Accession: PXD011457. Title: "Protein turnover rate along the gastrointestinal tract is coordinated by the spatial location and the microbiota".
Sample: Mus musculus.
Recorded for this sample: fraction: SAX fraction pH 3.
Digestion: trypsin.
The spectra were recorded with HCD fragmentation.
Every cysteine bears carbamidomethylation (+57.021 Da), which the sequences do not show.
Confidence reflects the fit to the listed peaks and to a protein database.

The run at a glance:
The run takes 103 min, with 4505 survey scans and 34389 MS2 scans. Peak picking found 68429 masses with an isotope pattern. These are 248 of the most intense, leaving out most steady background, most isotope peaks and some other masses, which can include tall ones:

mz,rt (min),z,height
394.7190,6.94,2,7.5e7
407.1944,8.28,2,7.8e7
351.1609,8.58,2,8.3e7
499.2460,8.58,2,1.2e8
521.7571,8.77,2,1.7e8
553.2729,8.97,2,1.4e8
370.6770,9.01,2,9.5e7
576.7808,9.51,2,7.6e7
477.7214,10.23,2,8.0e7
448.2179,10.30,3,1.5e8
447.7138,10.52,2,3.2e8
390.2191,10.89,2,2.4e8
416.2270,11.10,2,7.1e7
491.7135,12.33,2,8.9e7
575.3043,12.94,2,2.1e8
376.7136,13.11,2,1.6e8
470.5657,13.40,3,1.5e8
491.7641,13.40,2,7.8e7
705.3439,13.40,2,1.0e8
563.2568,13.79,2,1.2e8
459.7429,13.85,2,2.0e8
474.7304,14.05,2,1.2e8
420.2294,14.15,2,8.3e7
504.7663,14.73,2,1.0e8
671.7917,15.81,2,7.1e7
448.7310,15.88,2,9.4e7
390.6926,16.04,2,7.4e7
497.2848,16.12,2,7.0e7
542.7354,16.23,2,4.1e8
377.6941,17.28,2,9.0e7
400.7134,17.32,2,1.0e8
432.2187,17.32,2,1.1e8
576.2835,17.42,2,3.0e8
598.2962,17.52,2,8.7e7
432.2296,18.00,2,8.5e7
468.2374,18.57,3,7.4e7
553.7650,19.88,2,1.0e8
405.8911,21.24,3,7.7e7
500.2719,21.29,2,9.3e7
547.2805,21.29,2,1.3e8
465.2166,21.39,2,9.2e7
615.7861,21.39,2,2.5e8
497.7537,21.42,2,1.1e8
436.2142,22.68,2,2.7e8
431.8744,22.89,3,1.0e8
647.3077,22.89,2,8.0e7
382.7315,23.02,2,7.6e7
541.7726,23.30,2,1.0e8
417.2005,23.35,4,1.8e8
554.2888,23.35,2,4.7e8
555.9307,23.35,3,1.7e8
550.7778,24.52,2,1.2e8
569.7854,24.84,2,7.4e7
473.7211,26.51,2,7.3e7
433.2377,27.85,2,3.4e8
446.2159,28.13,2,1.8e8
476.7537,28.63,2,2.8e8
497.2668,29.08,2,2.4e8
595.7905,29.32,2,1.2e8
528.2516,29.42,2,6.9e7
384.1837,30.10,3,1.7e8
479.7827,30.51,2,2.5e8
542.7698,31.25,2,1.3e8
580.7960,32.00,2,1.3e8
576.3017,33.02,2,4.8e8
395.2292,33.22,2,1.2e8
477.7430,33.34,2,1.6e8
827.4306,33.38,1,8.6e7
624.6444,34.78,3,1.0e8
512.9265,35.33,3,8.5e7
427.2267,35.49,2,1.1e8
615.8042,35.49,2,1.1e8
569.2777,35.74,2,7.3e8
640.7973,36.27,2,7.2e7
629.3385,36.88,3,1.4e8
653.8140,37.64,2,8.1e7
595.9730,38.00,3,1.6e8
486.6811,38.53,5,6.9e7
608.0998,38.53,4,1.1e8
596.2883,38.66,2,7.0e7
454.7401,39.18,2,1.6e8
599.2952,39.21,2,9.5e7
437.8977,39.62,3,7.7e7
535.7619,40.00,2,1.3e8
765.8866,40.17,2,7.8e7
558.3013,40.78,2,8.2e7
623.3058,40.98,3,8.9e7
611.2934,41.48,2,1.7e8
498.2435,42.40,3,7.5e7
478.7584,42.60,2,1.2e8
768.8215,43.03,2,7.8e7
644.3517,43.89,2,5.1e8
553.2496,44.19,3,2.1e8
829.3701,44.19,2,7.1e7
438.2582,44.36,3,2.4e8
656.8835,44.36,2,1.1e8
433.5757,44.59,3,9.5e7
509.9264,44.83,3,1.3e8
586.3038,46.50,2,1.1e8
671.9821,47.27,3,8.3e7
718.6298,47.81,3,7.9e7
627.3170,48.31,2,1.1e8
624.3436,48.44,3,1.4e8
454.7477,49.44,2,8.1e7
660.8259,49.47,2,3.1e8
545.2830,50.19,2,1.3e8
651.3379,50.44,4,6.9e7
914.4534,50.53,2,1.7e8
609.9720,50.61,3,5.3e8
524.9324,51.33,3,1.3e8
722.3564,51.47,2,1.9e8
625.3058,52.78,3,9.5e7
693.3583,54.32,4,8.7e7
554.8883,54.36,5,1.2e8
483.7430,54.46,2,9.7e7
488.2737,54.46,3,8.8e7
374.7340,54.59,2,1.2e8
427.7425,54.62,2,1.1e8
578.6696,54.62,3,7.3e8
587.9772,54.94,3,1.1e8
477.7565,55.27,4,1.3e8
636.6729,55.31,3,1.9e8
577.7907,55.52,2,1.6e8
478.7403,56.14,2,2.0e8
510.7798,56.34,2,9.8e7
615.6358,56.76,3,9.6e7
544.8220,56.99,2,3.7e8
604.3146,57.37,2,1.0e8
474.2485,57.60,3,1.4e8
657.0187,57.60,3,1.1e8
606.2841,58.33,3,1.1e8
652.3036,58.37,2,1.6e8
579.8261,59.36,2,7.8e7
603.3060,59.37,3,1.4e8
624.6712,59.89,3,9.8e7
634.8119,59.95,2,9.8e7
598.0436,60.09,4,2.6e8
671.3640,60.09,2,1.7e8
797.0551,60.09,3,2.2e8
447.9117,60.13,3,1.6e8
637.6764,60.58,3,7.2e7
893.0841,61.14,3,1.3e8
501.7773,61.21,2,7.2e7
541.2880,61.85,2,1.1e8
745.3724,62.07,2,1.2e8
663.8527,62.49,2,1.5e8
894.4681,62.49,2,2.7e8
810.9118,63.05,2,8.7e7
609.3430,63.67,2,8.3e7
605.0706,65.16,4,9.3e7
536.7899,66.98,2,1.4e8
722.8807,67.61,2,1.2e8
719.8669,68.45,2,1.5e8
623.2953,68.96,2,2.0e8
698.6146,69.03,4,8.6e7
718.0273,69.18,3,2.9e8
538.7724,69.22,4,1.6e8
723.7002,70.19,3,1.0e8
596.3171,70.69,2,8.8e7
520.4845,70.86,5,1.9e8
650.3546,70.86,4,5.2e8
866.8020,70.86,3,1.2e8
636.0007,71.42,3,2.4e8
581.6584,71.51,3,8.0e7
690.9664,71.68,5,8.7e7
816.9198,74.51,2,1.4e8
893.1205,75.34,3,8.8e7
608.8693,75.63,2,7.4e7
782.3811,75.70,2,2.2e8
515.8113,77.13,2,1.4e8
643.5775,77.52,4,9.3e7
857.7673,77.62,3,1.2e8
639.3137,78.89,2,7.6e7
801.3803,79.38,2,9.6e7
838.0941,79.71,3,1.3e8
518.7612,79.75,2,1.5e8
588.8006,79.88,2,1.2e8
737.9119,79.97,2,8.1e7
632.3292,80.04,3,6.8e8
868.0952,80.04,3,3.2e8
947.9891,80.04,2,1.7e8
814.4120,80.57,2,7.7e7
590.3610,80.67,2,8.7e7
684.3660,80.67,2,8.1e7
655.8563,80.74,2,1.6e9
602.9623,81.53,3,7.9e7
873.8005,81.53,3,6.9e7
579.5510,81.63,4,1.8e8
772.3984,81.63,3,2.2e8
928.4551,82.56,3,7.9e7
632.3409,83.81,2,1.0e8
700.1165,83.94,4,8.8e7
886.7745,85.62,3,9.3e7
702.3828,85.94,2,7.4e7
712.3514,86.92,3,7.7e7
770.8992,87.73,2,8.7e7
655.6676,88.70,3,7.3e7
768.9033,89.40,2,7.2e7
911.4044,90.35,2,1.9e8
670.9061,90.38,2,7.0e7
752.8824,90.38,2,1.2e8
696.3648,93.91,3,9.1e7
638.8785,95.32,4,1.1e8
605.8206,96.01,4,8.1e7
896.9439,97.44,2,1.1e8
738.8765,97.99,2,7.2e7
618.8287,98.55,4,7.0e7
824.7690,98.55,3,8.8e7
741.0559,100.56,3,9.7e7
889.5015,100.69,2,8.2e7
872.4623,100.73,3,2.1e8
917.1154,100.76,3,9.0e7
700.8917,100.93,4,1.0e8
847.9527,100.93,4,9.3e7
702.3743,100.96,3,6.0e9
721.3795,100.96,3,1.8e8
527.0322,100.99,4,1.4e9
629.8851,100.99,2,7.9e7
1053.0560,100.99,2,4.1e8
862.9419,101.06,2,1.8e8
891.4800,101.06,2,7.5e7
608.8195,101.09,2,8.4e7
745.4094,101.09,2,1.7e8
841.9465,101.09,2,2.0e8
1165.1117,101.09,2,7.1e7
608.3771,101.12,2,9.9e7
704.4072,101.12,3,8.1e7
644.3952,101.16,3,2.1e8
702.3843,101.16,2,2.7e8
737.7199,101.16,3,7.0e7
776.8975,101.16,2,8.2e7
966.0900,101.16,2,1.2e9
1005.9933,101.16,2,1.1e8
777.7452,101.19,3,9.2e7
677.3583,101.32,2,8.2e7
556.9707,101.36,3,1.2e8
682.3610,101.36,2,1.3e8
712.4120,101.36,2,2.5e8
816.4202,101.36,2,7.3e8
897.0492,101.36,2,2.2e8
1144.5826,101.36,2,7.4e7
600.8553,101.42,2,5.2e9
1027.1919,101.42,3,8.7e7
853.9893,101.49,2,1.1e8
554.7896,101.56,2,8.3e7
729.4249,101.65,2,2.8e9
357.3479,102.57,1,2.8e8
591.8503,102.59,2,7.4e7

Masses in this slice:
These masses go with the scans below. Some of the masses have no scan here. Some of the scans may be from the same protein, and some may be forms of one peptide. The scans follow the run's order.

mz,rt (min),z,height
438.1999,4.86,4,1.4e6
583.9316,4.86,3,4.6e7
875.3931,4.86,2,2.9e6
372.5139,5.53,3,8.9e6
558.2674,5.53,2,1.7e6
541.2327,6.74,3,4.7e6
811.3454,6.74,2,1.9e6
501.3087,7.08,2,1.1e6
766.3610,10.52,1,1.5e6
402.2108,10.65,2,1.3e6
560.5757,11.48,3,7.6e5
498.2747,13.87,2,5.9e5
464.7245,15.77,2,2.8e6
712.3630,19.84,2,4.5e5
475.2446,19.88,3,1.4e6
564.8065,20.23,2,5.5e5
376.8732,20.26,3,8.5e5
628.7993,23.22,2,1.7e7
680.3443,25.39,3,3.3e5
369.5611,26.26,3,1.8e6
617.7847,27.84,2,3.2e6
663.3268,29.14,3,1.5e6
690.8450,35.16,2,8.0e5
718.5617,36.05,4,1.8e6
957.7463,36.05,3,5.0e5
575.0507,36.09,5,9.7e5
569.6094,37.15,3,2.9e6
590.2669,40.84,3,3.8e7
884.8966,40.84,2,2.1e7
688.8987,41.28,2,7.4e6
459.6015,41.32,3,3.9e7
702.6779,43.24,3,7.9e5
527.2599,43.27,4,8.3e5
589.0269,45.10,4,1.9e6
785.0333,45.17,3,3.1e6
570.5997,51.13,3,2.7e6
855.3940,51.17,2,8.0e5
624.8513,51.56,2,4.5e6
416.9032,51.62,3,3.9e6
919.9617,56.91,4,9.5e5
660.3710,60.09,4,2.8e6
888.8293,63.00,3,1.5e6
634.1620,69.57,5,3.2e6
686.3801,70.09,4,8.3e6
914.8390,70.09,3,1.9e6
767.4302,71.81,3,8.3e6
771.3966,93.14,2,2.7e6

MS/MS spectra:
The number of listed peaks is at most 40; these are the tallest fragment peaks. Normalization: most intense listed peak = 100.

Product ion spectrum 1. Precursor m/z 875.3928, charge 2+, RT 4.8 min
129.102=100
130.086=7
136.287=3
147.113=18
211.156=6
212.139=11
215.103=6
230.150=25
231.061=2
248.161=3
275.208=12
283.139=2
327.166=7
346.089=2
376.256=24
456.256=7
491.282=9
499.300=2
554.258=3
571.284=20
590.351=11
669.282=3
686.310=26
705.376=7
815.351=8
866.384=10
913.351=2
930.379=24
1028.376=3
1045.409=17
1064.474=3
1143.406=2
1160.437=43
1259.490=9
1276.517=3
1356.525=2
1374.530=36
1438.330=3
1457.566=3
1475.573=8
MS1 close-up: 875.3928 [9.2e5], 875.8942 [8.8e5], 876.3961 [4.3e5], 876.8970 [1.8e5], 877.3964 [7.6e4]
Best match: RVAEDDEDDDVDTKK 0.99
Source protein: Prothymosin alpha (Ptma, P26350)
Labelled peaks: 129.102 -> y(1)-H2O | 130.086 -> y(1)-NH3 | 147.113 -> y(1) | 212.139 -> internal TK-H2O | 215.103 -> internal DV | 230.150 -> internal TK | 231.061 -> internal DD | 275.208 -> y(2) | 346.089 -> internal DDD | 376.256 -> y(3) | 456.256 -> b(4) | 491.282 -> y(4) | 554.258 -> b(5)-NH3 | 571.284 -> b(5) | 590.351 -> y(5) | 669.282 -> b(6)-NH3 | 686.310 -> b(6) | 705.376 -> y(6) | 815.351 -> b(7) | 866.384 -> precursor-H2O++ | 913.351 -> b(8)-NH3 | 930.379 -> b(8) | 1028.376 -> b(9)-NH3 | 1045.409 -> b(9) | 1064.474 -> y(9) | 1143.406 -> b(10)-NH3 | 1160.437 -> b(10) | 1276.517 -> y(11)-H2O | 1356.525 -> b(12)-H2O | 1374.530 -> b(12) | 1457.566 -> b(13)-H2O | 1475.573 -> b(13)

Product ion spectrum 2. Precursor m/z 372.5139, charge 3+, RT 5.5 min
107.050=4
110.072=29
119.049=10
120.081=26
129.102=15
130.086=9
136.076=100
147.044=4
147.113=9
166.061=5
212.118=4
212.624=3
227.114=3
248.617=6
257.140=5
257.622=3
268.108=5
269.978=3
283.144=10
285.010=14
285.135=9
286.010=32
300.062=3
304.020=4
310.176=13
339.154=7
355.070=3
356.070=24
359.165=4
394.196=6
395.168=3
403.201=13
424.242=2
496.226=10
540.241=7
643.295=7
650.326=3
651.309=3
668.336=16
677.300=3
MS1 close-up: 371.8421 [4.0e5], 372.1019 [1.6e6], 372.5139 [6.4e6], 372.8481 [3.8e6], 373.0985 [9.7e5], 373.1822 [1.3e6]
Best match: YFHSRDYK 0.99
Source protein: Flavin-containing monooxygenase 5 (Fmo5, P97872)
Labelled peaks: 110.072 -> immonium H | 120.081 -> immonium F | 129.102 -> y(1)-H2O | 130.086 -> y(1)-NH3 | 136.076 -> immonium Y | 147.113 -> y(1) | 257.140 -> internal FH-CO | 283.144 -> a(2) | 285.135 -> internal FH | 310.176 -> y(2) | 359.165 -> internal SRD | 394.196 -> y(6)-H2O++ | 395.168 -> b(6)-NH3++ | 403.201 -> y(6)++ | 496.226 -> internal HSRD | 650.326 -> y(5)-H2O | 651.309 -> y(5)-NH3 | 668.336 -> y(5)

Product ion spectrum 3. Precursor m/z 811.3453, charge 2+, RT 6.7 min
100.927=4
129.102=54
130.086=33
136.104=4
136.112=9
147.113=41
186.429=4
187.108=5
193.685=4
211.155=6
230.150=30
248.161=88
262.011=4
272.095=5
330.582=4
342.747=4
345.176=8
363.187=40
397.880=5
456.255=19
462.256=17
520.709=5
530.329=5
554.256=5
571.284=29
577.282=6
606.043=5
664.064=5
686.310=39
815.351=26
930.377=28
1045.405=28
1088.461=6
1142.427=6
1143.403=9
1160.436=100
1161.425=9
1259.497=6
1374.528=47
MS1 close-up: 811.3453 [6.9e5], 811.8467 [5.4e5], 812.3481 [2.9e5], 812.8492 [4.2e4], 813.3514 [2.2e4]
Against scan 1, this peptide measures about 128.10 Da lighter. Shared peaks include scan 1's b(5), b(6), b(7), b(8), b(9), b(10), b(12) and y(1). Moved by the same mass: that scan's y(3) to 248.161 (y(2) here), y(4) to 363.187 (y(3) here), y(5) to 462.256 (y(4) here), y(6) to 577.282 (y(5) here).
Best match: RVAEDDEDDDVDTK 0.99
Source protein: Prothymosin alpha (Ptma, P26350)
Labelled peaks: 129.102 -> y(1)-H2O | 130.086 -> y(1)-NH3 | 147.113 -> y(1) | 230.150 -> y(2)-H2O | 248.161 -> y(2) | 345.176 -> y(3)-H2O | 363.187 -> y(3) | 456.255 -> b(4) | 462.256 -> y(4) | 554.256 -> b(5)-NH3 | 571.284 -> b(5) | 577.282 -> y(5) | 686.310 -> b(6) | 815.351 -> b(7) | 930.377 -> b(8) | 1045.405 -> b(9) | 1142.427 -> b(10)-H2O | 1143.403 -> b(10)-NH3 | 1160.436 -> b(10) | 1259.497 -> b(11) | 1374.528 -> b(12)

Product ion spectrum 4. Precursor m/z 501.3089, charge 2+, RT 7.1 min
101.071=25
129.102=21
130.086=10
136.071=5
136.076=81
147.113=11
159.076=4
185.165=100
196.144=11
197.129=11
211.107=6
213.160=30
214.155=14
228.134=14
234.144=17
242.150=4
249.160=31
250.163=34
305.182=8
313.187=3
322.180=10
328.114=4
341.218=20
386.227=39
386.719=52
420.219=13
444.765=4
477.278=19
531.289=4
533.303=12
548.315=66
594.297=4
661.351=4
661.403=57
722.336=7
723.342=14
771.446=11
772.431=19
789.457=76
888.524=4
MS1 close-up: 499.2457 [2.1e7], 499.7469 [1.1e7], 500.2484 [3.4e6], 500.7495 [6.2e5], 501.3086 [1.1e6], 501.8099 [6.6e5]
Best match: LVQIASRSK 0.99
Source protein: Heterogeneous nuclear ribonucleoprotein U-like protein 2 (Hnrnpul2, Q00PI9)
Labelled peaks: 101.071 -> immonium Q | 129.102 -> y(1)-H2O | 130.086 -> y(1)-NH3 | 147.113 -> y(1) | 159.076 -> internal AS | 185.165 -> a(2) | 213.160 -> b(2) | 214.155 -> internal QI-CO | 228.134 -> internal VQ | 234.144 -> y(2) | 242.150 -> internal QI | 313.187 -> internal QIA | 341.218 -> b(3) | 386.227 -> y(7)-H2O++ | 386.719 -> y(7)-NH3++ | 444.765 -> y(8)++ | 477.278 -> y(4) | 531.289 -> y(5)-NH3 | 548.315 -> y(5) | 661.403 -> y(6) | 771.446 -> y(7)-H2O | 772.431 -> y(7)-NH3 | 789.457 -> y(7) | 888.524 -> y(8)

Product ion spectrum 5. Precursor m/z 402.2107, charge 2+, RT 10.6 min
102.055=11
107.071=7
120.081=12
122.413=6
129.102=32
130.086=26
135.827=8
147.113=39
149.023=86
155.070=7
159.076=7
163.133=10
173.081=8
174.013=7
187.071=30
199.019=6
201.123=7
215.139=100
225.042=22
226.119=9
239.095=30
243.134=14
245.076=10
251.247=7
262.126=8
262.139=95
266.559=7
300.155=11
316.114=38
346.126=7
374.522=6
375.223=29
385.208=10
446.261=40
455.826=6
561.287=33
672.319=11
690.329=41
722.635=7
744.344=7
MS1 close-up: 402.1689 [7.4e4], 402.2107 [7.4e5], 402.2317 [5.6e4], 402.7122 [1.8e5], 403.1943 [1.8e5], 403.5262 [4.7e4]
Best match: LEDALDK 0.99
Source protein: Filamin A-interacting protein 1-like (Filip1l, Q6P6L0)
Labelled peaks: 102.055 -> immonium E | 129.102 -> y(1)-H2O | 130.086 -> y(1)-NH3 | 147.113 -> y(1) | 159.076 -> internal DA-CO | 187.071 -> internal DA | 215.139 -> a(2) | 243.134 -> b(2) | 245.076 -> internal ED | 262.139 -> y(2) | 300.155 -> internal DAL | 316.114 -> internal EDA | 375.223 -> y(3) | 446.261 -> y(4) | 561.287 -> y(5) | 672.319 -> y(6)-H2O | 690.329 -> y(6)

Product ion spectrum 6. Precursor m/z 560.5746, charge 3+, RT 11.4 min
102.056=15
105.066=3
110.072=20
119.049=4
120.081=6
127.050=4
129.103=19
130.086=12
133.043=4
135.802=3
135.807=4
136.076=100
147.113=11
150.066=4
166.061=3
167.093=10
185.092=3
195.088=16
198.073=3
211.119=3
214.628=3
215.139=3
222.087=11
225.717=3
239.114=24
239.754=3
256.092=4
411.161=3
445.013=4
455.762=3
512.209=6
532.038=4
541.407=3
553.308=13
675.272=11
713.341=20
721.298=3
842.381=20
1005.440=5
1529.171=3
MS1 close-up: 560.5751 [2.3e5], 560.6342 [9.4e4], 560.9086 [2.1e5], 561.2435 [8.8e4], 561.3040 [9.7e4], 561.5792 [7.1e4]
Best match: THGSEYYECSRYK 0.99
Source protein: E3 ubiquitin-protein ligase ARIH2 (Arih2, Q9Z1K6)
Labelled peaks: 102.056 -> immonium E | 110.072 -> immonium H | 129.103 -> y(1)-H2O | 130.086 -> y(1)-NH3 | 133.043 -> immonium C(cam) | 136.076 -> immonium Y | 147.113 -> y(1) | 167.093 -> internal HG-CO | 195.088 -> internal HG | 211.119 -> a(2) | 239.114 -> b(2) | 411.161 -> internal HGSE | 512.209 -> b(5) | 553.308 -> y(4) | 675.272 -> b(6) | 713.341 -> y(5) | 721.298 -> y(11)++ | 842.381 -> y(6) | 1005.440 -> y(7)

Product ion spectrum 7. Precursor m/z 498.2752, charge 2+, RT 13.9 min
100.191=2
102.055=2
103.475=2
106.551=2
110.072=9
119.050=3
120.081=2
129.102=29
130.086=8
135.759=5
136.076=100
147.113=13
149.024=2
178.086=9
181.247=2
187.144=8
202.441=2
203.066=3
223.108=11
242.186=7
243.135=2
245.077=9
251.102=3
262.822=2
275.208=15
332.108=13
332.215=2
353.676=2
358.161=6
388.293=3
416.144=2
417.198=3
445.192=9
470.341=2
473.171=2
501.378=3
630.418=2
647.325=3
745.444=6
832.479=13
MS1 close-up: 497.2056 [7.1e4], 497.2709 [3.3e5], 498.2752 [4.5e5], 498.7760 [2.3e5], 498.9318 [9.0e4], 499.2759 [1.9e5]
Best match: YSDELLKK 0.99
Source protein: Queuosine 5'-phosphate N-glycosylase/hydrolase (QNG1, G3X8U3)
Labelled peaks: 102.055 -> immonium E | 129.102 -> y(1)-H2O | 130.086 -> y(1)-NH3 | 136.076 -> immonium Y | 147.113 -> y(1) | 203.066 -> internal SD | 223.108 -> a(2) | 242.186 -> internal LK | 243.135 -> internal EL | 245.077 -> internal DE | 251.102 -> b(2) | 275.208 -> y(2) | 332.108 -> internal SDE | 358.161 -> internal DEL | 388.293 -> y(3) | 445.192 -> internal SDEL | 501.378 -> y(4) | 630.418 -> y(5) | 745.444 -> y(6) | 832.479 -> y(7)

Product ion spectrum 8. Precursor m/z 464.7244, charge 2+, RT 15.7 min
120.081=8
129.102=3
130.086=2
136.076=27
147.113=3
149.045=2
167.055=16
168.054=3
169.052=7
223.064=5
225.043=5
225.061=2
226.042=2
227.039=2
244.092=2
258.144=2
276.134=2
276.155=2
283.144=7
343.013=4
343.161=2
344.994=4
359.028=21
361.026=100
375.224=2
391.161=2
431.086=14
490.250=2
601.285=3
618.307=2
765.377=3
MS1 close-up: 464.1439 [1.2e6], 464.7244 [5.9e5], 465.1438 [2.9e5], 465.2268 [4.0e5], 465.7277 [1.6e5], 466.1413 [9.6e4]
Best match: YFQDVEK 0.99
Source protein: Trafficking protein particle complex subunit 12 (Trappc12, Q8K2L8)
Labelled peaks: 120.081 -> immonium F | 129.102 -> y(1)-H2O | 130.086 -> y(1)-NH3 | 136.076 -> immonium Y | 147.113 -> y(1) | 258.144 -> y(2)-H2O | 276.155 -> y(2) | 283.144 -> a(2) | 343.161 -> internal QDV | 375.224 -> y(3) | 391.161 -> internal FQD | 490.250 -> y(4) | 601.285 -> y(5)-NH3 | 618.307 -> y(5) | 765.377 -> y(6)

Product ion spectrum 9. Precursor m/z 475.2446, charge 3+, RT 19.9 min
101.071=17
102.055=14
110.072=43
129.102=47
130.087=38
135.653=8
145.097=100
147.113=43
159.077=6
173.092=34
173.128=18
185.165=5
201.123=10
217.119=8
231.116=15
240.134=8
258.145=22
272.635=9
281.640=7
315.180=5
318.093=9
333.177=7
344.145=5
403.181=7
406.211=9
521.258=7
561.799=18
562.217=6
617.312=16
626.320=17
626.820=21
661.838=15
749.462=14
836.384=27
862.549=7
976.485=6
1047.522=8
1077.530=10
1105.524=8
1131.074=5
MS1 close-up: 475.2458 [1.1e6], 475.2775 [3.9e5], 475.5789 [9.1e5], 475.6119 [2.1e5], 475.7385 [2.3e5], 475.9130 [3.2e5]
Best match: TAENFRALSTGEK 0.99
Source protein: Peptidyl-prolyl cis-trans isomerase A (Ppia, P17742)
Labelled peaks: 102.055 -> immonium E | 129.102 -> y(1)-H2O | 130.087 -> y(1)-NH3 | 145.097 -> a(2) | 147.113 -> y(1) | 159.077 -> internal TG | 173.092 -> b(2) | 173.128 -> internal LS-CO | 201.123 -> internal LS | 258.145 -> y(2)-H2O | 333.177 -> y(3) | 521.258 -> y(5) | 561.799 -> y(10)++ | 617.312 -> y(6)-NH3 | 626.320 -> y(11)++ | 626.820 -> y(11)++ 13C | 661.838 -> y(12)++

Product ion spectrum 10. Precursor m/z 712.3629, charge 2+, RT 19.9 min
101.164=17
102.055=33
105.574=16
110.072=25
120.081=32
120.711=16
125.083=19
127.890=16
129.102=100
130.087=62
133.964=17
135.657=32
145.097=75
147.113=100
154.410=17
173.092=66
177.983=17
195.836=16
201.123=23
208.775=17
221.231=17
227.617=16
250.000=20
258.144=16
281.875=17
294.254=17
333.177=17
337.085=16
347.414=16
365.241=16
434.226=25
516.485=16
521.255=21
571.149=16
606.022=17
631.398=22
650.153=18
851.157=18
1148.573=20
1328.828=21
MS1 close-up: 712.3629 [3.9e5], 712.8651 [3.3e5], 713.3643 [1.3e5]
Same neutral mass as scan 9, in a different charge state and at about the same time. Recurring here: scan 9's b(2), y(1), y(3) and y(5).
Best match: TAENFRALSTGEK 0.99
Source protein: Peptidyl-prolyl cis-trans isomerase A (Ppia, P17742)
Labelled peaks: 102.055 -> immonium E | 120.081 -> immonium F | 129.102 -> y(1)-H2O | 130.087 -> y(1)-NH3 | 145.097 -> a(2) | 147.113 -> y(1) | 173.092 -> b(2) | 201.123 -> internal LS | 258.144 -> y(2)-H2O | 333.177 -> y(3) | 434.226 -> y(4) | 521.255 -> y(5) | 1148.573 -> b(11)

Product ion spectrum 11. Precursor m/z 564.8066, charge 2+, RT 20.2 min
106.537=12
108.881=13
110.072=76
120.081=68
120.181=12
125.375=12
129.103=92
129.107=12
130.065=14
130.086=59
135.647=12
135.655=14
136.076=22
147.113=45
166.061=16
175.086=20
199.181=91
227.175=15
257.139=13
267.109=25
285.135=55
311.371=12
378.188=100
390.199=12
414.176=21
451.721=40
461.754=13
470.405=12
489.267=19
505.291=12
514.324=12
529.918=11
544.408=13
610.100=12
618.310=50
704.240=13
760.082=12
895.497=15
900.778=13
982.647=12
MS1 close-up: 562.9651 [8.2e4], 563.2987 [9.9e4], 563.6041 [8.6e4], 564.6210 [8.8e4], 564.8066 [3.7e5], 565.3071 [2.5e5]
Best match: ILFHEVNEK 0.99
Source protein: Mixed lineage kinase domain-like protein (Mlkl, Q9D2Y4)
Labelled peaks: 110.072 -> immonium H | 120.081 -> immonium F | 129.103 -> y(1)-H2O | 130.086 -> y(1)-NH3 | 147.113 -> y(1) | 199.181 -> a(2) | 227.175 -> b(2) | 257.139 -> internal FH-CO | 267.109 -> internal HE | 285.135 -> internal FH | 378.188 -> y(6)++ | 390.199 -> y(3) | 414.176 -> internal FHE | 451.721 -> y(7)++ | 489.267 -> y(4) | 618.310 -> y(5)

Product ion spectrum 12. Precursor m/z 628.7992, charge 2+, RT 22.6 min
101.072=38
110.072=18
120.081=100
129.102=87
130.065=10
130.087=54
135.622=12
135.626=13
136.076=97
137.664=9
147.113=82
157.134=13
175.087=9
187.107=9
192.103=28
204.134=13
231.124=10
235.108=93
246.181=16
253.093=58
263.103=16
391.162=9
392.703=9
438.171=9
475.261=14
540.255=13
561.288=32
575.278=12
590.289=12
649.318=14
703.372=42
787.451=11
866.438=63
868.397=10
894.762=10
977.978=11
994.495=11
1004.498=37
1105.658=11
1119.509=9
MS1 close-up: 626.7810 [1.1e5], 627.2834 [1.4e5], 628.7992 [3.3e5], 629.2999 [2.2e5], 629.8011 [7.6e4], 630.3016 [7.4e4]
Best match: DFQYIDRDGK 0.99
Source protein: Epsin-3 (Epn3, Q91W69) (or a close relative)
Labelled peaks: 101.072 -> immonium Q | 120.081 -> immonium F | 129.102 -> y(1)-H2O | 130.087 -> y(1)-NH3 | 136.076 -> immonium Y | 147.113 -> y(1) | 187.107 -> y(2)-NH3 | 204.134 -> y(2) | 235.108 -> a(2) | 263.103 -> b(2) | 391.162 -> b(3) | 475.261 -> y(4) | 590.289 -> y(5) | 703.372 -> y(6) | 866.438 -> y(7) | 994.495 -> y(8)

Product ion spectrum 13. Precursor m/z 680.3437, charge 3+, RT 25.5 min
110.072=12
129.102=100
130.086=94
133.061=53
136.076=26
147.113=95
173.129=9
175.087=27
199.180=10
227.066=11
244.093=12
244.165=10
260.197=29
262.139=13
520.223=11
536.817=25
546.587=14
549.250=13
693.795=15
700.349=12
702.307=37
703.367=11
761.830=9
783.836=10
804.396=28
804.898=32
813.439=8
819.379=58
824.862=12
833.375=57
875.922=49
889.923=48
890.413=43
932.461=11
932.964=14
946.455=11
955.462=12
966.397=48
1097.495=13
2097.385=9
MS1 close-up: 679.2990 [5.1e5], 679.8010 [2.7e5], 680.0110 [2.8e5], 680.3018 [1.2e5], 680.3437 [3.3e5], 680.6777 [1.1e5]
Best match: IERCEYDGSHRYVILK picked at isotope +1 0.90
Source protein: Prolow-density lipoprotein receptor-related protein 1 (Lrp1, Q91ZX7)
Labelled peaks: 110.072 -> immonium H | 129.102 -> y(1)-H2O | 130.086 -> y(1)-NH3 | 136.076 -> immonium Y | 147.113 -> y(1) | 260.197 -> y(2) | 536.817 -> y(9)++ | 693.795 -> b(11)-NH3++ | 702.307 -> b(11)++ | 783.836 -> b(12)++ | 824.862 -> b(13)-NH3++ | 833.375 -> b(13)++ | 889.923 -> b(14)++ | 946.455 -> b(15)++ | 966.397 -> b(7)

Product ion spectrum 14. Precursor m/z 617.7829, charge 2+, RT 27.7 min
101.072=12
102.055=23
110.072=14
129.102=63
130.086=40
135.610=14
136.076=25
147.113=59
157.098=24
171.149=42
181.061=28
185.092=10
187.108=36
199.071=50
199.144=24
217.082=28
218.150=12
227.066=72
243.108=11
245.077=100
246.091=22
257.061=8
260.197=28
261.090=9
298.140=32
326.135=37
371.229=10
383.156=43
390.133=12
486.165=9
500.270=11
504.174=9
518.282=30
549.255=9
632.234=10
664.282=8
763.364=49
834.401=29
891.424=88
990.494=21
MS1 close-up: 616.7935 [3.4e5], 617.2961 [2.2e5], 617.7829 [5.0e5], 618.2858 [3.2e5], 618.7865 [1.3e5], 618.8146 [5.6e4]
Best match: EDVGANMEEIK 0.99
Source protein: Cadherin-related family member 2 (Cdhr2, E9Q7P9)
Labelled peaks: 102.055 -> a(1) | 129.102 -> y(1)-H2O | 130.086 -> y(1)-NH3 | 147.113 -> y(1) | 157.098 -> internal VG | 217.082 -> a(2) | 227.066 -> b(2)-H2O | 243.108 -> internal GAN | 245.077 -> b(2) | 246.091 -> internal NM | 260.197 -> y(2) | 261.090 -> internal ME | 326.135 -> b(3)-H2O | 371.229 -> y(3)-H2O | 383.156 -> b(4)-H2O | 390.133 -> internal MEE | 500.270 -> y(4)-H2O | 504.174 -> internal NMEE | 518.282 -> y(4) | 763.364 -> y(6) | 834.401 -> y(7) | 891.424 -> y(8) | 990.494 -> y(9)

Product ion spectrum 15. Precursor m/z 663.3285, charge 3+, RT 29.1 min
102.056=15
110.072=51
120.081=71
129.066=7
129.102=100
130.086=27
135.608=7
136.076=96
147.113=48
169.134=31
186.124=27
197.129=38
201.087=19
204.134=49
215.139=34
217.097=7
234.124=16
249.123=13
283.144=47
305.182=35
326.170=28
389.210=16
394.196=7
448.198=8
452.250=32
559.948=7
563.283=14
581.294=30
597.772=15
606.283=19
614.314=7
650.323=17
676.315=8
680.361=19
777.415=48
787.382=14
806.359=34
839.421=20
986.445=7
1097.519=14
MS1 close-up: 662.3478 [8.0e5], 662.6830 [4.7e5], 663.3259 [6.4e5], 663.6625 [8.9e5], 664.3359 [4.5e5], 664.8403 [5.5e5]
Best match: YFHSRDYKNPVEFTGK 0.99
Source protein: Flavin-containing monooxygenase 5 (Fmo5, P97872)
Labelled peaks: 102.056 -> immonium E | 110.072 -> immonium H | 120.081 -> immonium F | 129.102 -> y(1)-H2O | 130.086 -> y(1)-NH3 | 136.076 -> immonium Y | 147.113 -> y(1) | 169.134 -> internal PV-CO | 186.124 -> y(2)-H2O | 197.129 -> internal PV | 204.134 -> y(2) | 249.123 -> internal FT | 283.144 -> a(2) | 305.182 -> y(3) | 326.170 -> internal PVE | 389.210 -> y(7)++ | 448.198 -> b(3) | 452.250 -> y(4) | 559.948 -> y(14)+++ | 563.283 -> y(5)-H2O | 581.294 -> y(5) | 597.772 -> b(9)-NH3++ | 606.283 -> b(9)++ | 680.361 -> y(6) | 777.415 -> y(7) | 806.359 -> b(6) | 839.421 -> y(14)++ | 1097.519 -> b(8)

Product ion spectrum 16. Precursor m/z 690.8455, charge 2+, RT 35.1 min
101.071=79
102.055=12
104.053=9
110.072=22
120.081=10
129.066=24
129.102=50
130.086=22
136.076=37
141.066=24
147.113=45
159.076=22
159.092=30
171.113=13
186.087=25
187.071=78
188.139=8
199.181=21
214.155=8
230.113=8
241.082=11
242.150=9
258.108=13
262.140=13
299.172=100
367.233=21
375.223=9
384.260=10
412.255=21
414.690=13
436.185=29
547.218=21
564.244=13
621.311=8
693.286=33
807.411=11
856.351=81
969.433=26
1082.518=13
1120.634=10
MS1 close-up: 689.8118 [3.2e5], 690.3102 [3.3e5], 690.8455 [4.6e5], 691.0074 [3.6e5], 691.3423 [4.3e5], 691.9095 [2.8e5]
Best match: LGQLIYEQCEK 0.99
Source protein: Mixed lineage kinase domain-like protein (Mlkl, Q9D2Y4)
Labelled peaks: 101.071 -> immonium Q | 102.055 -> immonium E | 129.102 -> y(1)-H2O | 130.086 -> y(1)-NH3 | 136.076 -> immonium Y | 147.113 -> y(1) | 171.113 -> b(2) | 186.087 -> internal GQ | 214.155 -> internal QL-CO | 230.113 -> internal EQ-CO | 242.150 -> internal QL | 258.108 -> internal EQ | 299.172 -> b(3) | 384.260 -> a(4) | 412.255 -> b(4) | 436.185 -> y(3) | 547.218 -> y(4)-NH3 | 564.244 -> y(4) | 693.286 -> y(5) | 856.351 -> y(6) | 969.433 -> y(7) | 1082.518 -> y(8)

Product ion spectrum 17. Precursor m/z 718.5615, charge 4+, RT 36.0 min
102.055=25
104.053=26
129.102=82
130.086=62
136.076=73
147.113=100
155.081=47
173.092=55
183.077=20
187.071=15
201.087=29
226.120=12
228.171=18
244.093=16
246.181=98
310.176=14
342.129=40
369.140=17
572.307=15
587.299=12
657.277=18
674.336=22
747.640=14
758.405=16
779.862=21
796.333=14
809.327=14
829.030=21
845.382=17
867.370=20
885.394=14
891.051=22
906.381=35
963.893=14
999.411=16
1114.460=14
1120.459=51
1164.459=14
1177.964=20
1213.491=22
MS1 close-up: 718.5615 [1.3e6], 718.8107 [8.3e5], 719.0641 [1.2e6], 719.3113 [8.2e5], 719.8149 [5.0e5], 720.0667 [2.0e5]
Best match: EAADGYQRCMMAQYNRHDSPEDVK 0.90
Source protein: Stress-induced-phosphoprotein 1 (Stip1, Q60864)
Labelled peaks: 102.055 -> a(1) | 104.053 -> immonium M | 129.102 -> y(1)-H2O | 130.086 -> y(1)-NH3 | 136.076 -> immonium Y | 147.113 -> y(1) | 173.092 -> a(2) | 183.077 -> b(2)-H2O | 187.071 -> internal AD | 201.087 -> b(2) | 228.171 -> y(2)-H2O | 244.093 -> internal ADG | 246.181 -> y(2) | 342.129 -> internal PED | 369.140 -> b(4)-H2O | 587.299 -> y(5) | 674.336 -> y(6) | 779.862 -> y(13)++ | 829.030 -> y(20)+++ | 845.382 -> y(14)++ | 867.370 -> y(21)+++ | 891.051 -> y(22)+++ | 1164.459 -> b(10)-H2O

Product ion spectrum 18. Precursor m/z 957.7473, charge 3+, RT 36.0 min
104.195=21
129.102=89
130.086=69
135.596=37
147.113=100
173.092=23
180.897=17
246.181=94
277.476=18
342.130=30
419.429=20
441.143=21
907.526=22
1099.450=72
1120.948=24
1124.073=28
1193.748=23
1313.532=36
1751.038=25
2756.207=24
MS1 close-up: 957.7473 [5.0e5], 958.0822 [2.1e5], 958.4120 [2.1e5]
Best match: EAADGYQRCMMAQYNRHDSPEDVK 0.60; alternatively anything else 0.40
Source protein: Stress-induced-phosphoprotein 1 (Stip1, Q60864), if the peptide is right
Labelled peaks: 129.102 -> y(1)-H2O | 130.086 -> y(1)-NH3 | 147.113 -> y(1) | 173.092 -> a(2) | 246.181 -> y(2) | 342.130 -> internal PED | 1099.450 -> b(18)++ | 1313.532 -> b(11)

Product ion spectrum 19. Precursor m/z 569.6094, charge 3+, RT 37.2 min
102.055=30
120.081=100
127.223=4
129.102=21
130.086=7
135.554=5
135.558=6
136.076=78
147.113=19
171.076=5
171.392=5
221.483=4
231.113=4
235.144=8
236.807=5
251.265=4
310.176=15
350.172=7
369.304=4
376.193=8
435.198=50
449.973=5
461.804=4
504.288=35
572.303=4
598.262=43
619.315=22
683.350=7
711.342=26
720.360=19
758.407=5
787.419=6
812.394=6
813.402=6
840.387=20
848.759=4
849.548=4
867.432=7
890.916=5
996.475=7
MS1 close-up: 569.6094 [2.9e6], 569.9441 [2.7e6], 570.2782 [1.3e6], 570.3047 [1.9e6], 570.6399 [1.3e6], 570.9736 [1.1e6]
Best match: RYDYLEFTDSRGGK 0.99
Source protein: Zinc finger ZZ-type and EF-hand domain-containing protein 1 (Zzef1, Q5SSH7)
Labelled peaks: 102.055 -> immonium E | 120.081 -> immonium F | 129.102 -> y(1)-H2O | 130.086 -> y(1)-NH3 | 136.076 -> immonium Y | 147.113 -> y(1) | 435.198 -> b(3) | 504.288 -> y(5) | 598.262 -> b(4) | 619.315 -> y(6) | 683.350 -> a(5) | 711.342 -> b(5) | 720.360 -> y(7) | 812.394 -> a(6) | 813.402 -> a(6) 13C | 840.387 -> b(6) | 867.432 -> y(8) | 996.475 -> y(9)

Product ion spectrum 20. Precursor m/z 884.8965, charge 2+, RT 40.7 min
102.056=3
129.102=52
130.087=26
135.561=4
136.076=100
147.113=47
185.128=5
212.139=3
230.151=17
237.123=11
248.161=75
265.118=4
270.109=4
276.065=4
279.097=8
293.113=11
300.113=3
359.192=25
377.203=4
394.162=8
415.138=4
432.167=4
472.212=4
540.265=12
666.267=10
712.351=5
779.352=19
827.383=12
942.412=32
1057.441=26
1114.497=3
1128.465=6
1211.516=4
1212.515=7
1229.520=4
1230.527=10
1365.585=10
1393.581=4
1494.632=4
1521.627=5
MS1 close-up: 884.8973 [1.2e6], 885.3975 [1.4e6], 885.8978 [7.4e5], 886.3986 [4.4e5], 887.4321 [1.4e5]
Best match: DCRYALYDATYETK 0.99
Source protein: Cofilin-1 (Cfl1, P18760) (or a close relative)
Labelled peaks: 102.056 -> immonium E | 129.102 -> y(1)-H2O | 130.087 -> y(1)-NH3 | 136.076 -> immonium Y | 147.113 -> y(1) | 185.128 -> internal AL | 230.151 -> y(2)-H2O | 237.123 -> internal TY-CO | 248.161 -> y(2) | 265.118 -> internal TY | 276.065 -> b(2) | 279.097 -> internal YD | 293.113 -> internal YE | 359.192 -> y(3)-H2O | 377.203 -> y(3) | 394.162 -> internal TYE | 415.138 -> b(3)-NH3 | 432.167 -> b(3) | 540.265 -> y(4) | 666.267 -> b(5) | 712.351 -> y(6) | 779.352 -> b(6) | 827.383 -> y(7) | 942.412 -> b(7) | 1057.441 -> b(8) | 1211.516 -> b(10)-H2O | 1229.520 -> b(10) | 1521.627 -> b(12)

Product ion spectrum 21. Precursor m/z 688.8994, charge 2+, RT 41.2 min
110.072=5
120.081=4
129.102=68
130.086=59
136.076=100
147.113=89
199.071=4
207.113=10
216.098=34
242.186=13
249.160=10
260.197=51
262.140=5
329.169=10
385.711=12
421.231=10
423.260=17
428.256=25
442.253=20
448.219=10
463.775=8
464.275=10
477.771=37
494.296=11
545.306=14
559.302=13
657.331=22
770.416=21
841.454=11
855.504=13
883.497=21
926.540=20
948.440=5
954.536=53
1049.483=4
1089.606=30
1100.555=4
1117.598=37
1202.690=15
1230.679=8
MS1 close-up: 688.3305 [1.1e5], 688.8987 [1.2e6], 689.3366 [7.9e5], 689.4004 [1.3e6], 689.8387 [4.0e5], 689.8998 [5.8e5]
Best match: KGERADLIAYLK 0.99
Source protein: Cytochrome c, somatic (Cycs, P62897)
Labelled peaks: 129.102 -> y(1)-H2O | 130.086 -> y(1)-NH3 | 136.076 -> immonium Y | 147.113 -> y(1) | 242.186 -> y(2)-H2O | 260.197 -> y(2) | 329.169 -> b(6)++ | 385.711 -> b(7)++ | 423.260 -> y(3) | 442.253 -> b(8)++ | 477.771 -> b(9)++ | 494.296 -> y(4) | 559.302 -> b(10)++ | 657.331 -> b(6) | 770.416 -> b(7) | 855.504 -> a(8) | 883.497 -> b(8) | 926.540 -> a(9) | 954.536 -> b(9) | 1089.606 -> a(10) | 1117.598 -> b(10) | 1202.690 -> a(11) | 1230.679 -> b(11)

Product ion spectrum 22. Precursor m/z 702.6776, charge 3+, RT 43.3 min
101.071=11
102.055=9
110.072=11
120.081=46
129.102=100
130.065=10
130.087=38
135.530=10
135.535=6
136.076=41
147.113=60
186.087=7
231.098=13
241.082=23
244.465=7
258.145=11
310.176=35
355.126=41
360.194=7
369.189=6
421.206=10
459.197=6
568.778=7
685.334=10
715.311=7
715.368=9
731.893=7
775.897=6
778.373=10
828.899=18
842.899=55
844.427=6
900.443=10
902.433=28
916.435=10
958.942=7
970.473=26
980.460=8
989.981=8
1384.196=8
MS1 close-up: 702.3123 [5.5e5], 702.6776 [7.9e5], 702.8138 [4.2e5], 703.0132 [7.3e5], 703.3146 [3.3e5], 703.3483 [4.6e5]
Best match: TRQVCPLDNREWEFQK 0.90
Source protein: E3 ubiquitin-protein ligase RBX1 (Rbx1, P62878)
Labelled peaks: 101.071 -> immonium Q | 102.055 -> immonium E | 120.081 -> immonium F | 129.102 -> y(1)-H2O | 130.087 -> y(1)-NH3 | 147.113 -> y(1) | 258.145 -> y(2)-NH3 | 369.189 -> y(5)++ | 568.778 -> y(8)++ | 685.334 -> b(11)++ | 778.373 -> b(12)++ | 842.899 -> b(13)++ | 916.435 -> b(14)++ | 970.473 -> b(8) | 980.460 -> b(15)++

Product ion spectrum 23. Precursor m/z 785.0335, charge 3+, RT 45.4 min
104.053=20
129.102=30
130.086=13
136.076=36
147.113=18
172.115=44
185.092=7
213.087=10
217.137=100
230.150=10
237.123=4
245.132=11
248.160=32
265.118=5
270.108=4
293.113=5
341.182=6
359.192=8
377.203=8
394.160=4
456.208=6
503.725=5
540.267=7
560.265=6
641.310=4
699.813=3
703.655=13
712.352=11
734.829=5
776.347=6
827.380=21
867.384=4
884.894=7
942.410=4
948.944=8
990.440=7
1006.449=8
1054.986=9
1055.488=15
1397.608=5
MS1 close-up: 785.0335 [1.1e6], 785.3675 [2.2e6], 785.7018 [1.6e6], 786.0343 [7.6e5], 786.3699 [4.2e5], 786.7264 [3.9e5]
Against scan 20, this peptide measures about 584.30 Da heavier. The peaks in common include that scan's y(1), y(2), y(3), y(4), y(6) and y(7).
Best match: MLPDKDCRYALYDATYETK 0.99
Source protein: Cofilin-1 (Cfl1, P18760)
Labelled peaks: 104.053 -> immonium M | 129.102 -> y(1)-H2O | 130.086 -> y(1)-NH3 | 136.076 -> immonium Y | 147.113 -> y(1) | 185.092 -> internal PD-CO | 213.087 -> internal PD | 217.137 -> a(2) | 230.150 -> y(2)-H2O | 237.123 -> internal TY-CO | 245.132 -> b(2) | 248.160 -> y(2) | 265.118 -> internal TY | 293.113 -> internal YE | 341.182 -> internal PDK | 359.192 -> y(3)-H2O | 377.203 -> y(3) | 394.160 -> internal TYE | 456.208 -> internal PDKD | 540.267 -> y(4) | 560.265 -> internal KDCR | 641.310 -> y(5) | 703.655 -> y(17)+++ | 712.352 -> y(6) | 827.380 -> y(7) | 884.894 -> y(14)++ | 948.944 -> y(15)++ | 990.440 -> y(8) | 1006.449 -> y(16)++ | 1054.986 -> y(17)++ | 1055.488 -> y(17)++ 13C

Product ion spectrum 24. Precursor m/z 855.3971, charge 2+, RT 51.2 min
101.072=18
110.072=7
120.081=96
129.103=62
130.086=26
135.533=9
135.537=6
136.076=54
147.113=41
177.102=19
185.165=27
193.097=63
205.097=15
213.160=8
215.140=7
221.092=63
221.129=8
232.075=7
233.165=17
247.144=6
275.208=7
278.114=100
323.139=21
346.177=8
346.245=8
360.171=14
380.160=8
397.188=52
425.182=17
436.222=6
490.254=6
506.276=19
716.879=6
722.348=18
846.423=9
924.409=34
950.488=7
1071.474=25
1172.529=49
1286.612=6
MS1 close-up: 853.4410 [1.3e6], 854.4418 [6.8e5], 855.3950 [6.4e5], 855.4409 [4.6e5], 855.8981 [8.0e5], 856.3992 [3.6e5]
Best match: GYGFITFSDSECAKK 0.99
Source protein: RNA-binding protein 39 (Rbm39, Q8VH51)
Labelled peaks: 120.081 -> immonium F | 129.103 -> y(1)-H2O | 130.086 -> y(1)-NH3 | 136.076 -> immonium Y | 147.113 -> y(1) | 177.102 -> internal GF-CO | 193.097 -> a(2) | 205.097 -> internal GF | 215.140 -> internal IT | 221.092 -> b(2) | 232.075 -> internal CA | 275.208 -> y(2) | 278.114 -> b(3) | 346.245 -> y(3) | 360.171 -> internal CAK | 397.188 -> a(4) | 425.182 -> b(4) | 506.276 -> y(4) | 722.348 -> y(6) | 924.409 -> y(8) | 1071.474 -> y(9) | 1172.529 -> y(10)

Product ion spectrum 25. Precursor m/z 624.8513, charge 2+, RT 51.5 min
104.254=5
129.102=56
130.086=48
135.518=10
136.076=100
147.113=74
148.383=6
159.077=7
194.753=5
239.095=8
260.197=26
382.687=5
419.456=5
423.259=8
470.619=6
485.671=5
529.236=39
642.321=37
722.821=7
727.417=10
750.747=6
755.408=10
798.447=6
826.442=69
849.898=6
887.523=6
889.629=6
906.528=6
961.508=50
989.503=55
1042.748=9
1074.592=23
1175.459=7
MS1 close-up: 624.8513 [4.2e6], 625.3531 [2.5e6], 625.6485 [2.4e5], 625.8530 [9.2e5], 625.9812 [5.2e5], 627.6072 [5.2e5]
Relative to scan 21, this peptide measures about 128.10 Da lighter. The peaks in common include scan 21's y(1), y(2) and y(3). Moved by the same mass: that scan's b(6) to 529.236 (b(5) here), b(7) to 642.321 (b(6) here), b(8) to 755.408 (b(7) here), b(9) to 826.442 (b(8) here), b(10) to 989.503 (b(9) here).
Best match: GERADLIAYLK 0.99
Source protein: Cytochrome c, somatic (Cycs, P62897)
Labelled peaks: 129.102 -> y(1)-H2O | 130.086 -> y(1)-NH3 | 136.076 -> immonium Y | 147.113 -> y(1) | 159.077 -> a(2) | 260.197 -> y(2) | 423.259 -> y(3) | 529.236 -> b(5) | 642.321 -> b(6) | 755.408 -> b(7) | 798.447 -> a(8) | 826.442 -> b(8) | 906.528 -> y(8) | 961.508 -> a(9) | 989.503 -> b(9)

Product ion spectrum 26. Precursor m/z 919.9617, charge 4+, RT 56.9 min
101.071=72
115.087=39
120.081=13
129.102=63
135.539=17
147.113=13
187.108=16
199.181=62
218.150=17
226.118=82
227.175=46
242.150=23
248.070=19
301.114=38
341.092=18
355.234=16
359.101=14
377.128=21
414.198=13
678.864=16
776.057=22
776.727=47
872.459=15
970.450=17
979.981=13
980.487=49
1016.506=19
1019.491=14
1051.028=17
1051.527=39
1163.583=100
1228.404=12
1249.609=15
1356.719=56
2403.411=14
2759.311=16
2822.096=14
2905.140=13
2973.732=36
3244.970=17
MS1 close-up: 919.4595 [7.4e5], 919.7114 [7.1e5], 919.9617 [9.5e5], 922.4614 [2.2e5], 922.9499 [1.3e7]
Best match: LLQSCFSVLQGDPQAASEEEKPTAQRSEGIQAAK picked at isotope +3 0.90
Source protein: Zinc finger ZZ-type and EF-hand domain-containing protein 1 (Zzef1, Q5SSH7)
Labelled peaks: 101.071 -> immonium Q | 120.081 -> immonium F | 129.102 -> y(1)-H2O | 147.113 -> y(1) | 199.181 -> a(2) | 218.150 -> y(2) | 227.175 -> b(2) | 301.114 -> internal QGD | 355.234 -> b(3) | 414.198 -> internal LQGD | 678.864 -> y(13)++ | 776.057 -> y(22)+++ | 1051.028 -> y(20)++ | 1051.527 -> y(20)++ 13C | 1163.583 -> y(22)++ | 1249.609 -> y(24)++ | 1356.719 -> y(13)

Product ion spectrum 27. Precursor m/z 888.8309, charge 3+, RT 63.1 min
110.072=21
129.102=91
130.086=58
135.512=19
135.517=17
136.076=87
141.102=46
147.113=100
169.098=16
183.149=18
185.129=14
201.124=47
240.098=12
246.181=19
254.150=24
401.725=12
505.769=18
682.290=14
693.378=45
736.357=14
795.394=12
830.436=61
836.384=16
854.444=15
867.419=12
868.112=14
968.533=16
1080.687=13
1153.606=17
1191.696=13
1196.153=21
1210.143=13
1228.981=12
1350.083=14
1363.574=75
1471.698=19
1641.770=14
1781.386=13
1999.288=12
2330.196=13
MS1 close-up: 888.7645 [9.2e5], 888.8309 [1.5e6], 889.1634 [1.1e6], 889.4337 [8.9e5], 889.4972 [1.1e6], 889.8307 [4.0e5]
Best match: HRALSQHPTVNDDLPNRIIAGLVK 0.90
Source protein: Flavin-containing monooxygenase 5 (Fmo5, P97872)
Labelled peaks: 110.072 -> immonium H | 129.102 -> y(1)-H2O | 130.086 -> y(1)-NH3 | 147.113 -> y(1) | 246.181 -> y(2) | 505.769 -> b(9)-H2O++ | 693.378 -> b(6) | 736.357 -> b(13)++ | 830.436 -> b(7) | 1080.687 -> y(10) | 1153.606 -> b(21)++ | 1210.143 -> b(22)++ | 1471.698 -> b(13)

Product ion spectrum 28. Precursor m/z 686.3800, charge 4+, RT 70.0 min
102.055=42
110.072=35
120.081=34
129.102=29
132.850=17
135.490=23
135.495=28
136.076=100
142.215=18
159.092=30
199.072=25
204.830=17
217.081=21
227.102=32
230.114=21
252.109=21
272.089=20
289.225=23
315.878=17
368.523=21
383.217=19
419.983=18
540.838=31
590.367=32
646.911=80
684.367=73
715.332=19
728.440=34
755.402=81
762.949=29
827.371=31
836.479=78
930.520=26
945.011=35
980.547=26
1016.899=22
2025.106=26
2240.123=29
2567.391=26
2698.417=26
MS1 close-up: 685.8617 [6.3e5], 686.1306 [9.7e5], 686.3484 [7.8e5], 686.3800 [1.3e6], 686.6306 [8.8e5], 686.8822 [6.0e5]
Best match: LLRTRNNVLVLYSESEVAAESHLK picked at isotope +1 0.90
Source protein: Protein disulfide-isomerase A5 (Pdia5, Q921X9)
Labelled peaks: 102.055 -> immonium E | 110.072 -> immonium H | 129.102 -> y(1)-H2O | 136.076 -> immonium Y | 199.072 -> internal SE-H2O | 217.081 -> internal SE | 540.838 -> b(9)++ | 590.367 -> b(10)++ | 646.911 -> b(11)++ | 684.367 -> y(6) | 728.440 -> b(12)++ | 755.402 -> y(7) | 762.949 -> b(13)-H2O++ | 836.479 -> b(14)++

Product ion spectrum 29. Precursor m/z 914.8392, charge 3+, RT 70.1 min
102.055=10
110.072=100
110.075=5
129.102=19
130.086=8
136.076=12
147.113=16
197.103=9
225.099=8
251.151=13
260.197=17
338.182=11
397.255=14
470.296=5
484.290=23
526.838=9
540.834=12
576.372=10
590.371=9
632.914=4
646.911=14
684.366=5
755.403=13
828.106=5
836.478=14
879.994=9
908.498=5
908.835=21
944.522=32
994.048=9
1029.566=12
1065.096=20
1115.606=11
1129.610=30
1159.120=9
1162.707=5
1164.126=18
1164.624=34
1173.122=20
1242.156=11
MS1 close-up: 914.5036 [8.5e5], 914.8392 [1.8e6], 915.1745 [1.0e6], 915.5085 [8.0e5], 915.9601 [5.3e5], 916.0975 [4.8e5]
Best match: LLRTRNNVLVLYSESEVAAESHLK picked at isotope +1 0.99
Source protein: Protein disulfide-isomerase A5 (Pdia5, Q921X9)
Labelled peaks: 102.055 -> immonium E | 110.072 -> immonium H | 129.102 -> y(1)-H2O | 130.086 -> y(1)-NH3 | 136.076 -> immonium Y | 147.113 -> y(1) | 197.103 -> internal SH-CO | 225.099 -> internal SH | 251.151 -> internal HL | 260.197 -> y(2) | 338.182 -> internal SHL | 397.255 -> y(3) | 484.290 -> y(4) | 540.834 -> b(9)++ | 590.371 -> b(10)++ | 646.911 -> b(11)++ | 684.366 -> y(6) | 755.403 -> y(7) | 836.478 -> b(14)++ | 879.994 -> b(15)++ | 908.498 -> precursor-H2O+++ | 908.835 -> precursor-NH3+++ | 944.522 -> b(16)++ | 994.048 -> b(17)++ | 1029.566 -> b(18)++ | 1065.096 -> b(19)++ | 1129.610 -> b(20)++ | 1162.707 -> b(10)-NH3 | 1164.126 -> b(21)-H2O++ | 1164.624 -> b(21)-NH3++ | 1173.122 -> b(21)++

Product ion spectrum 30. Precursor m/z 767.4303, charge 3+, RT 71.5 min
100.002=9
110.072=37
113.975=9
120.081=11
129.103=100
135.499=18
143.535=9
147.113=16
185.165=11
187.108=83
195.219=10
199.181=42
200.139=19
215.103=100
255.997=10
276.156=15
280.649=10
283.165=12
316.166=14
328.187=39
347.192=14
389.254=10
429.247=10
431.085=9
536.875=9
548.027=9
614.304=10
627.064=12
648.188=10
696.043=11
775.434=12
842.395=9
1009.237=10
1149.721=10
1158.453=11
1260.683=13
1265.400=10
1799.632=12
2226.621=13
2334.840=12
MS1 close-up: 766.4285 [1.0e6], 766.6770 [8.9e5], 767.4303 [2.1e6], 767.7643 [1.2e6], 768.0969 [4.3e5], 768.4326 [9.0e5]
Best match: DVIIVDSGKIEVEKPFAIAKE 0.90
Source protein: Peptidyl-prolyl cis-trans isomerase B (Ppib, P24369)
Labelled peaks: 120.081 -> immonium F | 187.108 -> a(2) | 215.103 -> b(2) | 276.156 -> y(2) | 316.166 -> internal PFA | 328.187 -> b(3) | 347.192 -> y(3) | 429.247 -> internal PFAI | 775.434 -> y(7) | 1260.683 -> y(11)

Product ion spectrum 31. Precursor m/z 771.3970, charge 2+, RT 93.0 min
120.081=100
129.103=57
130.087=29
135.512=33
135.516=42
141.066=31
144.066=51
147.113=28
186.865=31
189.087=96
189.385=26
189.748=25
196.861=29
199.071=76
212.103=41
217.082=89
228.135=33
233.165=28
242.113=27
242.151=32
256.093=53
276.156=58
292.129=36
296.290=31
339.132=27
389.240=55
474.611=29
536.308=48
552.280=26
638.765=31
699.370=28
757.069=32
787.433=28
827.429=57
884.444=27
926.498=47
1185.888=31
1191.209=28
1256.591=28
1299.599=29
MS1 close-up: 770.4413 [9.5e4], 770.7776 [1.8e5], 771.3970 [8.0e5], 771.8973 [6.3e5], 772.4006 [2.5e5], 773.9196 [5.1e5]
Best match: DTGTAGLVQYFIEK 0.99
Source protein: Cadherin-related family member 2 (Cdhr2, E9Q7P9)
Labelled peaks: 120.081 -> immonium F | 129.103 -> y(1)-H2O | 130.087 -> y(1)-NH3 | 147.113 -> y(1) | 189.087 -> a(2) | 199.071 -> b(2)-H2O | 217.082 -> b(2) | 228.135 -> internal VQ | 242.151 -> internal AGL | 256.093 -> b(3)-H2O | 276.156 -> y(2) | 292.129 -> internal QY | 389.240 -> y(3) | 536.308 -> y(4) | 552.280 -> internal QYFI | 699.370 -> y(5) | 827.429 -> y(6) | 926.498 -> y(7)

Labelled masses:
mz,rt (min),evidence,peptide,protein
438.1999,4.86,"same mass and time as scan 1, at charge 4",RVAEDDEDDDVDTKK,Ptma
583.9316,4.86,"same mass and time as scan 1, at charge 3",RVAEDDEDDDVDTKK,Ptma
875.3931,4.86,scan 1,RVAEDDEDDDVDTKK,Ptma
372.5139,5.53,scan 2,YFHSRDYK,Fmo5
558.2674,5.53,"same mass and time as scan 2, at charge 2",YFHSRDYK,Fmo5
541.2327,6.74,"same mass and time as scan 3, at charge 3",RVAEDDEDDDVDTK,Ptma
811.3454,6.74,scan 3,RVAEDDEDDDVDTK,Ptma
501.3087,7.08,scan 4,LVQIASRSK,Hnrnpul2
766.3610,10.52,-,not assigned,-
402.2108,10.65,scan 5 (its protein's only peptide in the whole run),LEDALDK,Filip1l (rests on one peptide)
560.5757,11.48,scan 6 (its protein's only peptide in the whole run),THGSEYYECSRYK,Arih2 (rests on one peptide)
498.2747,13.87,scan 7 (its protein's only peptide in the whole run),YSDELLKK,QNG1 (rests on one peptide)
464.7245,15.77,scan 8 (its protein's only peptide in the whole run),YFQDVEK,Trappc12 (rests on one peptide)
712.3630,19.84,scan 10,TAENFRALSTGEK,Ppia
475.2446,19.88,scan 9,TAENFRALSTGEK,Ppia
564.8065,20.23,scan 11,ILFHEVNEK,Mlkl
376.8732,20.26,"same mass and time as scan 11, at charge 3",ILFHEVNEK,Mlkl
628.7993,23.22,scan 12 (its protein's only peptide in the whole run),DFQYIDRDGK,Epn3 (or a close relative) (rests on one peptide)
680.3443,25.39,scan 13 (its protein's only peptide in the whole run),IERCEYDGSHRYVILK picked at isotope +1,Lrp1 (rests on one peptide)
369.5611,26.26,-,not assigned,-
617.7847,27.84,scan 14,EDVGANMEEIK,Cdhr2
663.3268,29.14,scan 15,YFHSRDYKNPVEFTGK,Fmo5
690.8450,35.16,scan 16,LGQLIYEQCEK,Mlkl
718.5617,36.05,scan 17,EAADGYQRCMMAQYNRHDSPEDVK,Stip1
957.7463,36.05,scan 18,EAADGYQRCMMAQYNRHDSPEDVK (uncertain),"Stip1, if the peptide is right"
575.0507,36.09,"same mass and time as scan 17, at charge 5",EAADGYQRCMMAQYNRHDSPEDVK,Stip1
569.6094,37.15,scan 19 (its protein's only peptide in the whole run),RYDYLEFTDSRGGK,Zzef1 (rests on one peptide)
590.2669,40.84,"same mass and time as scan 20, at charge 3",DCRYALYDATYETK,Cfl1 (or a close relative)
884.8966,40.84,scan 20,DCRYALYDATYETK,Cfl1 (or a close relative)
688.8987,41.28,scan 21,KGERADLIAYLK,Cycs
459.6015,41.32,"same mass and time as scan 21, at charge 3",KGERADLIAYLK,Cycs
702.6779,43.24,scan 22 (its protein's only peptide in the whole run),TRQVCPLDNREWEFQK,Rbx1 (rests on one peptide)
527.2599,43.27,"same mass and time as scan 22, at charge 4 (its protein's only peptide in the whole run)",TRQVCPLDNREWEFQK,Rbx1 (rests on one peptide)
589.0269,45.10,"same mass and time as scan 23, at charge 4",MLPDKDCRYALYDATYETK,Cfl1
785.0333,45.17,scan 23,MLPDKDCRYALYDATYETK,Cfl1
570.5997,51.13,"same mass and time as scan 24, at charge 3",GYGFITFSDSECAKK,Rbm39
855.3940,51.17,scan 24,GYGFITFSDSECAKK,Rbm39
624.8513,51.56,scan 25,GERADLIAYLK,Cycs
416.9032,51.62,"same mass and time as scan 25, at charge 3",GERADLIAYLK,Cycs
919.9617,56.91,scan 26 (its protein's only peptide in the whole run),LLQSCFSVLQGDPQAASEEEKPTAQRSEGIQAAK picked at isotope +3,Zzef1 (rests on one peptide)
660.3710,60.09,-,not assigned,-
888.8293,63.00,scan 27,HRALSQHPTVNDDLPNRIIAGLVK,Fmo5
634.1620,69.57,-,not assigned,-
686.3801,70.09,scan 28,LLRTRNNVLVLYSESEVAAESHLK picked at isotope +1,Pdia5
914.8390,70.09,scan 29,LLRTRNNVLVLYSESEVAAESHLK picked at isotope +1,Pdia5
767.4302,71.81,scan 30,DVIIVDSGKIEVEKPFAIAKE,Ppib
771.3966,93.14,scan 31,DTGTAGLVQYFIEK,Cdhr2

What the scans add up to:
- Scans 1 and 3: 2 peptides of Prothymosin alpha (Ptma, P26350). These scans cover residues 90-104 of its 111 residues.
- Scans 2, 15 and 27: 3 peptides of Flavin-containing monooxygenase 5 (Fmo5, P97872). These scans cover residues 171-186 and 276-299 of its 533 residues.
- Scans 11 and 16: 2 peptides of Mixed lineage kinase domain-like protein (Mlkl, Q9D2Y4). These scans cover residues 10-20 and 95-103 of its 472 residues.
- Scans 14 and 31: 2 peptides of Cadherin-related family member 2 (Cdhr2, E9Q7P9). These scans cover residues 152-165 and 1056-1066 of its 1308 residues.
- Scans 19 and 26: 2 peptides of Zinc finger ZZ-type and EF-hand domain-containing protein 1 (Zzef1, Q5SSH7). These scans cover residues 795-828 and 1134-1147 of its 2924 residues.
- Scans 20 and 23: 2 peptides of Cofilin-1 (Cfl1, P18760). These scans cover residues 74-92 of its 166 residues. 1 of the peptides could also come from a close relative.
- Scans 21 and 25: 2 peptides of Cytochrome c, somatic (Cycs, P62897). These scans cover residues 89-100 of its 105 residues.